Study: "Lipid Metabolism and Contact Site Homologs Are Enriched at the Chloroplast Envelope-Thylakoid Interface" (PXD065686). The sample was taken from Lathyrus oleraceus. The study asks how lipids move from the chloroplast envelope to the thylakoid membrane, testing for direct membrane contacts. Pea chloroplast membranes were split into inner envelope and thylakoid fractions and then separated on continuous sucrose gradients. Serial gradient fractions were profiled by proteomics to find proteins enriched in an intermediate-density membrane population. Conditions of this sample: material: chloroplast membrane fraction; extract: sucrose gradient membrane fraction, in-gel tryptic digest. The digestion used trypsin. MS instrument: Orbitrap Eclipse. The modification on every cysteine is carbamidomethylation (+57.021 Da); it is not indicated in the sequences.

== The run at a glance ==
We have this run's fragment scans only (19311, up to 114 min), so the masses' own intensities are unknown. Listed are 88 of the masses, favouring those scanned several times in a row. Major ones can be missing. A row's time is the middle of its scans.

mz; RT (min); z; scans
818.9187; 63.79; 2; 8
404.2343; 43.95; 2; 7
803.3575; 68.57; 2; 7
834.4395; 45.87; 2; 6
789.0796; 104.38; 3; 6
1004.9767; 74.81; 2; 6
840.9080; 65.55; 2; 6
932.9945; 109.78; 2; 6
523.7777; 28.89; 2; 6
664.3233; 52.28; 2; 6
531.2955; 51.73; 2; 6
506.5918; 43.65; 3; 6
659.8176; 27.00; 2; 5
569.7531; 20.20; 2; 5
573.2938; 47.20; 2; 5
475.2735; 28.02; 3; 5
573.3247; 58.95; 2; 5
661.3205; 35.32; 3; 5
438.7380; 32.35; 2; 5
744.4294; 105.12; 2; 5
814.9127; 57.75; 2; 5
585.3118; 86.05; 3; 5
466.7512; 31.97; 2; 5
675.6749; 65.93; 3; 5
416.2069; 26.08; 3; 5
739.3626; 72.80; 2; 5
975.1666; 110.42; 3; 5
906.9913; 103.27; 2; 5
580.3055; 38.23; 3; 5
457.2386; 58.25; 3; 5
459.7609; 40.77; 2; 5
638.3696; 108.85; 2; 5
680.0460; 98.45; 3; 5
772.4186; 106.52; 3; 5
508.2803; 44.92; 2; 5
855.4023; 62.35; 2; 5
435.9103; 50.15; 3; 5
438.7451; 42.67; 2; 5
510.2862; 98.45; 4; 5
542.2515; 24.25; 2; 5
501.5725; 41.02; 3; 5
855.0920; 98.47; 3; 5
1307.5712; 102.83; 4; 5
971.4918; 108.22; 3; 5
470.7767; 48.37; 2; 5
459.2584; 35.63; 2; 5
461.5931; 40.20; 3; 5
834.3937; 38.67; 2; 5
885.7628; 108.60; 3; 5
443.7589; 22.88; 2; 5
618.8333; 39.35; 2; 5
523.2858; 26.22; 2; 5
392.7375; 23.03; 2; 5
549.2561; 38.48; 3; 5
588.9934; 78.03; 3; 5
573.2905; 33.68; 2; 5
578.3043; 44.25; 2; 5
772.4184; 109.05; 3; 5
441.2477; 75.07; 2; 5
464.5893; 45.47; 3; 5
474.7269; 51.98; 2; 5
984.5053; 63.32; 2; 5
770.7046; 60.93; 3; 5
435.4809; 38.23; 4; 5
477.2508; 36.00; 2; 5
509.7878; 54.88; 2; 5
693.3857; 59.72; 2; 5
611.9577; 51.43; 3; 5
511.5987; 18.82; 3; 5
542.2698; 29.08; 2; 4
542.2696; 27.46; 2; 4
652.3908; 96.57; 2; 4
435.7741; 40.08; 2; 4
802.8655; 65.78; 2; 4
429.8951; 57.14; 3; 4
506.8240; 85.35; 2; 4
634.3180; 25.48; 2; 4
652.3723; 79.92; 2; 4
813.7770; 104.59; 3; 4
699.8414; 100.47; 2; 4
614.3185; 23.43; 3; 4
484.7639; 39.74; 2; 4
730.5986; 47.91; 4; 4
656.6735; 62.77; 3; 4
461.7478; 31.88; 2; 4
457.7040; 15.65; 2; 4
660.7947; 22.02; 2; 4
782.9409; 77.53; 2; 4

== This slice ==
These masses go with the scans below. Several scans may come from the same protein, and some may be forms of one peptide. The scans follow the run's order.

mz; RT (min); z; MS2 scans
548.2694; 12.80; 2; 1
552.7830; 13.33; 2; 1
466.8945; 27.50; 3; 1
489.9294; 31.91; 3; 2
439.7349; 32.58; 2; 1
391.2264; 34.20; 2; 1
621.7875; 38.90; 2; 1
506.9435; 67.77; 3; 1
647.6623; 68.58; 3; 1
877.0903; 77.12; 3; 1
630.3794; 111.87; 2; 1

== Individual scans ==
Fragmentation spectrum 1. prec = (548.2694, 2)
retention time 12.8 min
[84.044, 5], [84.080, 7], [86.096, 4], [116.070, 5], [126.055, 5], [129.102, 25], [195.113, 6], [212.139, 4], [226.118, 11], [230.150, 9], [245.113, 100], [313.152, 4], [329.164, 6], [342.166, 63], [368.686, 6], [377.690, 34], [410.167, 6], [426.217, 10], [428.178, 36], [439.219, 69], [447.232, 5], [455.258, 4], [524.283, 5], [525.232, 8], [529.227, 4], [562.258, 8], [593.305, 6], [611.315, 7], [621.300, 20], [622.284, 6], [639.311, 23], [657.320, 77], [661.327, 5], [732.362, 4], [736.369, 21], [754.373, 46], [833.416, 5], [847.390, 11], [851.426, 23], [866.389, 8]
Suggested sequence: KTPQSDPPPE
Confidence: firm
Other candidates: none
From: Lipocalin/cytosolic fatty-acid binding domain-containing protein (KIW84_040232, A0A9D4X6Z1)
Peak identities:
[84.044, 5] <imm E-H2O>, [84.080, 7] <imm K-NH3>, [86.096, 4] <?>, [116.070, 5] <?>, [126.055, 5] <?>, [129.102, 25] <?>, [195.113, 6] <int PP>, [212.139, 4] <b2-H2O+>, [226.118, 11] <int PQ>, [230.150, 9] <b2+>, [245.113, 100] <y2+>, [313.152, 4] <int PQS>, [329.164, 6] <b6++>, [342.166, 63] <y3+>, [368.686, 6] <b7-H2O++>, [377.690, 34] <b7++>, [410.167, 6] <?>, [426.217, 10] <b8++>, [428.178, 36] <int PQSD>, [439.219, 69] <y4+>, [447.232, 5] <?>, [455.258, 4] <b4+>, [524.283, 5] <b5-H2O+>, [525.232, 8] <int PQSDP>, [529.227, 4] <?>, [562.258, 8] <?>, [593.305, 6] <?>, [611.315, 7] <?>, [621.300, 20] <?>, [622.284, 6] <int PQSDPP>, [639.311, 23] <b6-H2O+>, [657.320, 77] <b6+>, [661.327, 5] <?>, [732.362, 4] <?>, [736.369, 21] <b7-H2O+>, [754.373, 46] <b7+>, [833.416, 5] <b8-H2O+>, [847.390, 11] <?>, [851.426, 23] <b8+>, [866.389, 8] <y8+>

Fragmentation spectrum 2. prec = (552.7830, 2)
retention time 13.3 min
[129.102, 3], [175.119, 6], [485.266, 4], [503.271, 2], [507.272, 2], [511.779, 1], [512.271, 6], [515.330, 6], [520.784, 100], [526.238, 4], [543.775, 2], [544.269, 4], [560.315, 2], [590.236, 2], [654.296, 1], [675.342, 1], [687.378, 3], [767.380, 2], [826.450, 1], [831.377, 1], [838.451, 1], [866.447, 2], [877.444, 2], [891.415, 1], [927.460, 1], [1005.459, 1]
Suggested sequence: NM(ox)RGDQLVR
Confidence: firm
Other candidates: none
From: Chaperone protein dnaJ A6 (KIW84_052724, A0A9D4WQT0)
Peak identities:
[129.102, 3] <?>, [175.119, 6] <y1+>, [485.266, 4] <?>, [503.271, 2] <?>, [507.272, 2] <?>, [511.779, 1] <?>, [512.271, 6] <?>, [515.330, 6] <y4+>, [520.784, 100] <precursor-CH4SO++>, [526.238, 4] <b5-CH4SO+>, [543.775, 2] <precursor-H2O++>, [544.269, 4] <precursor-NH3++>, [560.315, 2] <?>, [590.236, 2] <b5+>, [654.296, 1] <b6-CH4SO+>, [675.342, 1] <?>, [687.378, 3] <y6+>, [767.380, 2] <b7-CH4SO+>, [826.450, 1] <y7-NH3+>, [831.377, 1] <b7+>, [838.451, 1] <?>, [866.447, 2] <b8-CH4SO+>, [877.444, 2] <?>, [891.415, 1] <?>, [927.460, 1] <?>, [1005.459, 1] <?>

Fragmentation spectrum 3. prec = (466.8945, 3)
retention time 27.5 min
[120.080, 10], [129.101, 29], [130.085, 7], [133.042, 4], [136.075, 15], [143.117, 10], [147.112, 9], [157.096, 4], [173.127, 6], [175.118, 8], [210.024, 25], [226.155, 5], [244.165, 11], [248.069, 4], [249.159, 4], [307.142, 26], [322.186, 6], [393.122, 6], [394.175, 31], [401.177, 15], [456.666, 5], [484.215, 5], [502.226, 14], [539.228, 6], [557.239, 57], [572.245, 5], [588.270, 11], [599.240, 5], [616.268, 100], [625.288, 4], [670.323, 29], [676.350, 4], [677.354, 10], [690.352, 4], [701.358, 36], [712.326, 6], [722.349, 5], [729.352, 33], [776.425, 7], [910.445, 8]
Suggested sequence: REDTNILYSCK
Confidence: firm
Other candidates: none
From: Chaperone protein dnaJ A6 (KIW84_052724, A0A9D4WQT0)
Peak identities:
[120.080, 10] <?>, [129.101, 29] <y1-H2O+>, [130.085, 7] <y1-NH3+>, [133.042, 4] <imm C(cam)>, [136.075, 15] <imm Y>, [143.117, 10] <?>, [147.112, 9] <y1+>, [157.096, 4] <?>, [173.127, 6] <?>, [175.118, 8] <?>, [210.024, 25] <?>, [226.155, 5] <?>, [244.165, 11] <?>, [248.069, 4] <int SC>, [249.159, 4] <?>, [307.142, 26] <y2+>, [322.186, 6] <?>, [393.122, 6] <?>, [394.175, 31] <y3+>, [401.177, 15] <b3+>, [456.666, 5] <?>, [484.215, 5] <b4-H2O+>, [502.226, 14] <b4+>, [539.228, 6] <y4-H2O+>, [557.239, 57] <y4+>, [572.245, 5] <?>, [588.270, 11] <a5+>, [599.240, 5] <b5-NH3+>, [616.268, 100] <b5+>, [625.288, 4] <?>, [670.323, 29] <y5+>, [676.350, 4] <?>, [677.354, 10] <?>, [690.352, 4] <?>, [701.358, 36] <a6+>, [712.326, 6] <b6-NH3+>, [722.349, 5] <?>, [729.352, 33] <b6+>, [776.425, 7] <?>, [910.445, 8] <?>

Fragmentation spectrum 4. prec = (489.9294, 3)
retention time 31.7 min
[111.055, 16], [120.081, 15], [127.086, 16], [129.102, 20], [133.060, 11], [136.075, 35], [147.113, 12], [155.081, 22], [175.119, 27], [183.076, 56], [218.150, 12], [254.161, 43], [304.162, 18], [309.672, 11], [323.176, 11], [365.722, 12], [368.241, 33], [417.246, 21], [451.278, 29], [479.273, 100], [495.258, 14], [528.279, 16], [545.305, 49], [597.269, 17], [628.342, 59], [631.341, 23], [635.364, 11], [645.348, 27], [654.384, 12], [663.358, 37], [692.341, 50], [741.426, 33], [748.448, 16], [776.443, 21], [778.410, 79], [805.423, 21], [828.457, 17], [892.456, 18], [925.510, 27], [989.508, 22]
Suggested sequence: RPPQPSIM(ox)QIER
Confidence: firm
Other candidates: none
From: NAD(P)H dehydrogenase subunit CRR3, chloroplastic (KIW84_061244, A0A9D4W570)
Peak identities:
[111.055, 16] <?>, [120.081, 15] <?>, [127.086, 16] <?>, [129.102, 20] <?>, [133.060, 11] <?>, [136.075, 35] <?>, [147.113, 12] <?>, [155.081, 22] <?>, [175.119, 27] <y1+>, [183.076, 56] <?>, [218.150, 12] <?>, [254.161, 43] <b2+>, [304.162, 18] <y2+>, [309.672, 11] <?>, [323.176, 11] <b6-H2O++>, [365.722, 12] <?>, [368.241, 33] <?>, [417.246, 21] <y3+>, [451.278, 29] <a4+>, [479.273, 100] <b4+>, [495.258, 14] <y8++>, [528.279, 16] <y4-NH3+>, [545.305, 49] <y4+>, [597.269, 17] <?>, [628.342, 59] <y5-CH4SO+>, [631.341, 23] <?>, [635.364, 11] <a6+>, [645.348, 27] <b6-H2O+>, [654.384, 12] <?>, [663.358, 37] <b6+>, [692.341, 50] <y5+>, [741.426, 33] <y6-CH4SO+>, [748.448, 16] <a7+>, [776.443, 21] <b7+>, [778.410, 79] <?>, [805.423, 21] <y6+>, [828.457, 17] <y7-CH4SO+>, [892.456, 18] <y7+>, [925.510, 27] <y8-CH4SO+>, [989.508, 22] <y8+>

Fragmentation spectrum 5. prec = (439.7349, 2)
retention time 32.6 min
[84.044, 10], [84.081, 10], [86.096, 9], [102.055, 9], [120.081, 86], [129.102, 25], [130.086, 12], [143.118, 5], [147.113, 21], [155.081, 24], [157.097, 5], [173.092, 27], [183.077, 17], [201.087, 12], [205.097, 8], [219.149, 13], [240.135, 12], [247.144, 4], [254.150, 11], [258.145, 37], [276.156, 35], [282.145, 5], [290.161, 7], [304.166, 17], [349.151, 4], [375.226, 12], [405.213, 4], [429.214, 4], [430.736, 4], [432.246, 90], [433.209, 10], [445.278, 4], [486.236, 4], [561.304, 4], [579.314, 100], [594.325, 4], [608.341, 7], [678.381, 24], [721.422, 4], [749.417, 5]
Suggested sequence: EAVFGVEK
Confidence: firm
Other candidates: none
From: Chaperone protein dnaJ A6 (KIW84_052724, A0A9D4WQT0)
Peak identities:
[84.044, 10] <imm E-H2O>, [84.081, 10] <imm K-NH3>, [86.096, 9] <?>, [102.055, 9] <a1+>, [120.081, 86] <imm F>, [129.102, 25] <y1-H2O+>, [130.086, 12] <y1-NH3+>, [143.118, 5] <?>, [147.113, 21] <y1+>, [155.081, 24] <?>, [157.097, 5] <int GV>, [173.092, 27] <a2+>, [183.077, 17] <b2-H2O+>, [201.087, 12] <b2+>, [205.097, 8] <int FG>, [219.149, 13] <int VF-CO>, [240.135, 12] <?>, [247.144, 4] <int VF>, [254.150, 11] <?>, [258.145, 37] <y2-H2O+>, [276.156, 35] <y2+>, [282.145, 5] <b3-H2O+>, [290.161, 7] <y5++>, [304.166, 17] <int VFG>, [349.151, 4] <?>, [375.226, 12] <y3+>, [405.213, 4] <?>, [429.214, 4] <b4-H2O+>, [430.736, 4] <?>, [432.246, 90] <y4+>, [433.209, 10] <int FGVE>, [445.278, 4] <?>, [486.236, 4] <b5-H2O+>, [561.304, 4] <y5-H2O+>, [579.314, 100] <y5+>, [594.325, 4] <?>, [608.341, 7] <?>, [678.381, 24] <y6+>, [721.422, 4] <?>, [749.417, 5] <y7+>

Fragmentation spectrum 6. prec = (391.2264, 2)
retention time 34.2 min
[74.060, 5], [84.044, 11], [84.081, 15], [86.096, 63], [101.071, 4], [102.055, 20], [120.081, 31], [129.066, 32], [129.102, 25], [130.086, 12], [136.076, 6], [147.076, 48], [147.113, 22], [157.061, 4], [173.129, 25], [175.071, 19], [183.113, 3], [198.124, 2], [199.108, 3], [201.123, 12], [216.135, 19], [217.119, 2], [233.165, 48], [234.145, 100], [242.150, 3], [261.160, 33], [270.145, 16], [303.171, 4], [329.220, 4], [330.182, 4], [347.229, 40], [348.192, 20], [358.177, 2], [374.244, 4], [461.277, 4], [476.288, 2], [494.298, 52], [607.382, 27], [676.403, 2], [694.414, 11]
Suggested sequence: SSLFISK
Confidence: fair
Other candidates: SSLFLSK - speculative
Leucine and isoleucine cannot be told apart here.
From: Large ribosomal subunit protein uL22c (rpl22, P23408)
Peak identities (first sequence):
[74.060, 5] <?>, [84.044, 11] <?>, [84.081, 15] <imm K-NH3>, [86.096, 63] <imm L/I>, [101.071, 4] <?>, [102.055, 20] <?>, [120.081, 31] <imm F>, [129.066, 32] <?>, [129.102, 25] <y1-H2O+>, [130.086, 12] <y1-NH3+>, [136.076, 6] <?>, [147.076, 48] <a2+>, [147.113, 22] <y1+>, [157.061, 4] <b2-H2O+>, [173.129, 25] <int SL-CO>, [175.071, 19] <b2+>, [183.113, 3] <int SL-H2O>, [198.124, 2] <?>, [199.108, 3] <?>, [201.123, 12] <int SL>, [216.135, 19] <y2-H2O+>, [217.119, 2] <y2-NH3+>, [233.165, 48] <int LF-CO>, [234.145, 100] <y2+>, [242.150, 3] <?>, [261.160, 33] <int LF>, [270.145, 16] <b3-H2O+>, [303.171, 4] <?>, [329.220, 4] <y3-H2O+>, [330.182, 4] <int SLF-H2O>, [347.229, 40] <y3+>, [348.192, 20] <int SLF>, [358.177, 2] <?>, [374.244, 4] <int LFI>, [461.277, 4] <int SLFI>, [476.288, 2] <y4-H2O+>, [494.298, 52] <y4+>, [607.382, 27] <y5+>, [676.403, 2] <y6-H2O+>, [694.414, 11] <y6+>

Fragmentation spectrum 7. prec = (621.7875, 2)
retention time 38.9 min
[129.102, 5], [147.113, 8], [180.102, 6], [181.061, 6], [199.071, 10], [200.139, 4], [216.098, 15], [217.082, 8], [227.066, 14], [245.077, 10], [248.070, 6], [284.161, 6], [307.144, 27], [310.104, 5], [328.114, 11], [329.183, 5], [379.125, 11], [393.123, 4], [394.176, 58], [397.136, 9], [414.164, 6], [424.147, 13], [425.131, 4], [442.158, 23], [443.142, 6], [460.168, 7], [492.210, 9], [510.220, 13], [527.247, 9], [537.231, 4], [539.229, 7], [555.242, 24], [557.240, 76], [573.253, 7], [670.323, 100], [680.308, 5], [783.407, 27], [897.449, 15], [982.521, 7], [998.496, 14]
Relative to scan 3, this peptide measures about 156.10 Da lighter. Recurring here: that scan's y1+, y2+, y3+, y4+ and y5+. Moved by the same mass: that scan's b3+ to 245.077 (b2+ here), b5+ to 460.168 (b4+ here), b6+ to 573.253 (b5+ here).
Suggested sequence: EDTNILYSCK
Confidence: firm
Other candidates: none
From: Chaperone protein dnaJ A6 (KIW84_052724, A0A9D4WQT0)
Peak identities:
[129.102, 5] <y1-H2O+>, [147.113, 8] <y1+>, [180.102, 6] <?>, [181.061, 6] <?>, [199.071, 10] <?>, [200.139, 4] <?>, [216.098, 15] <int TN>, [217.082, 8] <a2+>, [227.066, 14] <b2-H2O+>, [245.077, 10] <b2+>, [248.070, 6] <int SC>, [284.161, 6] <?>, [307.144, 27] <y2+>, [310.104, 5] <?>, [328.114, 11] <b3-H2O+>, [329.183, 5] <int TNI>, [379.125, 11] <?>, [393.123, 4] <?>, [394.176, 58] <y3+>, [397.136, 9] <?>, [414.164, 6] <?>, [424.147, 13] <?>, [425.131, 4] <?>, [442.158, 23] <b4-H2O+>, [443.142, 6] <b4-NH3+>, [460.168, 7] <b4+>, [492.210, 9] <?>, [510.220, 13] <?>, [527.247, 9] <?>, [537.231, 4] <?>, [539.229, 7] <y4-H2O+>, [555.242, 24] <b5-H2O+>, [557.240, 76] <y4+>, [573.253, 7] <b5+>, [670.323, 100] <y5+>, [680.308, 5] <?>, [783.407, 27] <y6+>, [897.449, 15] <y7+>, [982.521, 7] <?>, [998.496, 14] <y8+>

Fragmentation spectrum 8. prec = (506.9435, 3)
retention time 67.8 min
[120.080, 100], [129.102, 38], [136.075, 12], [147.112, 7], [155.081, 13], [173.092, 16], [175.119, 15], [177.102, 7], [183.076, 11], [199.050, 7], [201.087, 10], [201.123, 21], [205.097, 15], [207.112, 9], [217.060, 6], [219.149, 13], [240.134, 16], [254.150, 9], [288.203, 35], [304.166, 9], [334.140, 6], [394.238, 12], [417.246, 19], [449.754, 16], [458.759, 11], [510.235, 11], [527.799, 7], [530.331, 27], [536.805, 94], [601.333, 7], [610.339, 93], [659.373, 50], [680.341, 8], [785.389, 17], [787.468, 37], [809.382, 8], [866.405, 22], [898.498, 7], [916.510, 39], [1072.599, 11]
Against scan 5, the neutral mass is about 640.35 Da heavier. The peaks in common include scan 5's b2+. Shifted by that mass, divided by the ion's charge: scan 5's y1+ to 787.468 (y6+ here), y2+ to 916.510 (y7+ here), y4+ to 1072.599 (y9+ here), y5++ to 610.339 (y10++ here).
Suggested sequence: EAVFGVEKEIEIR
Confidence: firm
Other candidates: none
From: Chaperone protein dnaJ A6 (KIW84_052724, A0A9D4WQT0)
Peak identities:
[120.080, 100] <imm F>, [129.102, 38] <?>, [136.075, 12] <?>, [147.112, 7] <?>, [155.081, 13] <?>, [173.092, 16] <a2+>, [175.119, 15] <y1+>, [177.102, 7] <int FG-CO>, [183.076, 11] <b2-H2O+>, [199.050, 7] <?>, [201.087, 10] <b2+>, [201.123, 21] <?>, [205.097, 15] <int FG>, [207.112, 9] <?>, [217.060, 6] <?>, [219.149, 13] <?>, [240.134, 16] <?>, [254.150, 9] <?>, [288.203, 35] <y2+>, [304.166, 9] <int VFG>, [334.140, 6] <?>, [394.238, 12] <y6++>, [417.246, 19] <y3+>, [449.754, 16] <y7-H2O++>, [458.759, 11] <y7++>, [510.235, 11] <?>, [527.799, 7] <y9-H2O++>, [530.331, 27] <y4+>, [536.805, 94] <y9++>, [601.333, 7] <y10-H2O++>, [610.339, 93] <y10++>, [659.373, 50] <y5+>, [680.341, 8] <?>, [785.389, 17] <?>, [787.468, 37] <y6+>, [809.382, 8] <?>, [866.405, 22] <?>, [898.498, 7] <y7-H2O+>, [916.510, 39] <y7+>, [1072.599, 11] <y9+>

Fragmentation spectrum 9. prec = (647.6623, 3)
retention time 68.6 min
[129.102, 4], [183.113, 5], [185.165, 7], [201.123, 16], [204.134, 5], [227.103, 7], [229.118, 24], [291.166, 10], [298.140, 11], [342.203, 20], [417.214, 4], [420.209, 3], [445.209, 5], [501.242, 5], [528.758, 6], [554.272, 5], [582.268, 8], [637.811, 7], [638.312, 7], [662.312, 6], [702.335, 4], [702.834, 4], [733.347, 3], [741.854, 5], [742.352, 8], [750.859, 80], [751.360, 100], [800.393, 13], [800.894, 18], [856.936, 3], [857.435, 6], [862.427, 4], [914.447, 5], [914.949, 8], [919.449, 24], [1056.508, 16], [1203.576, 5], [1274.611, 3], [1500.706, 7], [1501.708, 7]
Suggested sequence: IDIVPEAFHGSINQESGK
Confidence: firm
Other candidates: none
From: Uncharacterized protein (KIW84_013052, A0A9D5GXH4)
Peak identities:
[129.102, 4] <y1-H2O+>, [183.113, 5] <?>, [185.165, 7] <?>, [201.123, 16] <a2+>, [204.134, 5] <y2+>, [227.103, 7] <int PE>, [229.118, 24] <b2+>, [291.166, 10] <y3+>, [298.140, 11] <int PEA>, [342.203, 20] <b3+>, [417.214, 4] <?>, [420.209, 3] <y4+>, [445.209, 5] <int PEAF>, [501.242, 5] <?>, [528.758, 6] <y10++>, [554.272, 5] <?>, [582.268, 8] <int PEAFH>, [637.811, 7] <y12++>, [638.312, 7] <y12++ isotope>, [662.312, 6] <y6+>, [702.335, 4] <y13++>, [702.834, 4] <y13++ isotope>, [733.347, 3] <?>, [741.854, 5] <y14-H2O++>, [742.352, 8] <y14-H2O++ isotope>, [750.859, 80] <y14++>, [751.360, 100] <y14++ isotope>, [800.393, 13] <y15++>, [800.894, 18] <y15++ isotope>, [856.936, 3] <y16++>, [857.435, 6] <y16++ isotope>, [862.427, 4] <y8+>, [914.447, 5] <y17++>, [914.949, 8] <y17++ isotope>, [919.449, 24] <y9+>, [1056.508, 16] <y10+>, [1203.576, 5] <y11+>, [1274.611, 3] <y12+>, [1500.706, 7] <y14+>, [1501.708, 7] <y14+ isotope>

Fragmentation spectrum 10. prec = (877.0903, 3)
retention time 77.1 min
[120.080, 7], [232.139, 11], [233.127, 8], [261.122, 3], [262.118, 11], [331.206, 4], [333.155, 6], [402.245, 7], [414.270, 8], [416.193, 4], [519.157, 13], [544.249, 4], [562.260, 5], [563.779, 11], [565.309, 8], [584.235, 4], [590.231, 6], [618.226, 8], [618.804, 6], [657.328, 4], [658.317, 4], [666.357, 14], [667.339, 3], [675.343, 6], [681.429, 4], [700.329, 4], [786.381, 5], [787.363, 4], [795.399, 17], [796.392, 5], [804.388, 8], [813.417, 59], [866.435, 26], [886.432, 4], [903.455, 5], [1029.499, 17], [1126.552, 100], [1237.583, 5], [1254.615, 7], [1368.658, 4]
Suggested sequence: FNATQLEVQETNQPYAETYAVGR
Confidence: firm
Other candidates: none
From: Large ribosomal subunit protein uL22c (rpl22, P23408)
Peak identities:
[120.080, 7] <imm F>, [232.139, 11] <y2+>, [233.127, 8] <int PY-CO>, [261.122, 3] <int PY>, [262.118, 11] <b2+>, [331.206, 4] <y3+>, [333.155, 6] <b3+>, [402.245, 7] <y4+>, [414.270, 8] <?>, [416.193, 4] <b4-H2O+>, [519.157, 13] <?>, [544.249, 4] <b5-H2O+>, [562.260, 5] <b5+>, [563.779, 11] <y10++>, [565.309, 8] <y5+>, [584.235, 4] <?>, [590.231, 6] <?>, [618.226, 8] <?>, [618.804, 6] <y11-H2O++>, [657.328, 4] <?>, [658.317, 4] <b6-NH3+>, [666.357, 14] <y6+>, [667.339, 3] <?>, [675.343, 6] <b6+>, [681.429, 4] <?>, [700.329, 4] <?>, [786.381, 5] <b7-H2O+>, [787.363, 4] <b7-NH3+>, [795.399, 17] <y7+>, [796.392, 5] <?>, [804.388, 8] <b7+>, [813.417, 59] <?>, [866.435, 26] <y8+>, [886.432, 4] <b8-NH3+>, [903.455, 5] <b8+>, [1029.499, 17] <y9+>, [1126.552, 100] <y10+>, [1237.583, 5] <y11-NH3+>, [1254.615, 7] <y11+>, [1368.658, 4] <y12+>

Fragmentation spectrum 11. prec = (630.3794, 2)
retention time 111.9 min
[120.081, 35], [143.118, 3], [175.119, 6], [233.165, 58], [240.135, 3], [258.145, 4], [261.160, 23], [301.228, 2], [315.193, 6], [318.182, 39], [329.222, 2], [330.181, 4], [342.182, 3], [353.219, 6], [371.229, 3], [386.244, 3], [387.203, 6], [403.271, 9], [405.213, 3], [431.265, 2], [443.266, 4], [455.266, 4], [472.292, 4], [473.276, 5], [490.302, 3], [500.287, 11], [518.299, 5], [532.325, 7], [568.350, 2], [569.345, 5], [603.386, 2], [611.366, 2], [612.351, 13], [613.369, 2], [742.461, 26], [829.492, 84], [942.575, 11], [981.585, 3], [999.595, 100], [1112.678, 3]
Suggested sequence: FLGLSLPPFLR
Confidence: firm
Other candidates: none
From: Uncharacterized protein (KIW84_013052, A0A9D5GXH4)
Peak identities:
[120.081, 35] <imm F>, [143.118, 3] <?>, [175.119, 6] <y1+>, [233.165, 58] <a2+>, [240.135, 3] <int GLS-H2O>, [258.145, 4] <int GLS>, [261.160, 23] <b2+>, [301.228, 2] <?>, [315.193, 6] <y5++>, [318.182, 39] <b3+>, [329.222, 2] <?>, [330.181, 4] <?>, [342.182, 3] <int PPF>, [353.219, 6] <?>, [371.229, 3] <int LGLS>, [386.244, 3] <?>, [387.203, 6] <?>, [403.271, 9] <a4+>, [405.213, 3] <?>, [431.265, 2] <b4+>, [443.266, 4] <?>, [455.266, 4] <int LPPF>, [472.292, 4] <?>, [473.276, 5] <?>, [490.302, 3] <a5+>, [500.287, 11] <b5-H2O+>, [518.299, 5] <b5+>, [532.325, 7] <y4+>, [568.350, 2] <?>, [569.345, 5] <?>, [603.386, 2] <?>, [611.366, 2] <?>, [612.351, 13] <y5-NH3+>, [613.369, 2] <b6-H2O+>, [742.461, 26] <y6+>, [829.492, 84] <y7+>, [942.575, 11] <y8+>, [981.585, 3] <y9-H2O+>, [999.595, 100] <y9+>, [1112.678, 3] <y10+>

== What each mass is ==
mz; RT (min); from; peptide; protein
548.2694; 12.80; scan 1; KTPQSDPPPE; Lipocalin/cytosolic fatty-acid binding domain-containing protein (A0A9D4X6Z1)
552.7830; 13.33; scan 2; NM(ox)RGDQLVR; Chaperone protein dnaJ A6 (A0A9D4WQT0)
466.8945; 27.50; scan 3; REDTNILYSCK; Chaperone protein dnaJ A6 (A0A9D4WQT0)
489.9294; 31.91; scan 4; RPPQPSIM(ox)QIER; NAD(P)H dehydrogenase subunit CRR3, chloroplastic (A0A9D4W570)
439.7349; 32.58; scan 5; EAVFGVEK; Chaperone protein dnaJ A6 (A0A9D4WQT0)
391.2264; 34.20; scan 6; SSLFISK (I or L uncertain); rpl22
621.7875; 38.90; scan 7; EDTNILYSCK; Chaperone protein dnaJ A6 (A0A9D4WQT0)
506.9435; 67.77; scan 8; EAVFGVEKEIEIR; Chaperone protein dnaJ A6 (A0A9D4WQT0)
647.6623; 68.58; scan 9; IDIVPEAFHGSINQESGK; Uncharacterized protein (A0A9D5GXH4)
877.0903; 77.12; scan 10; FNATQLEVQETNQPYAETYAVGR; rpl22
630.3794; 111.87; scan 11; FLGLSLPPFLR; Uncharacterized protein (A0A9D5GXH4)

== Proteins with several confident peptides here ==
- Scans 2, 3, 5, 7 and 8: 5 peptides of Chaperone protein dnaJ A6 (KIW84_052724, A0A9D4WQT0). These scans cover residues 294-306, 428-438 and 487-495 of its 528 residues.
- Scans 6 and 10: 2 peptides of Large ribosomal subunit protein uL22c (rpl22, P23408). These scans cover residues 69-91 and 150-156 of its 204 residues.
- Scans 9 and 11: 2 peptides of Uncharacterized protein (KIW84_013052, A0A9D5GXH4). These scans cover residues 124-152 of its 240 residues.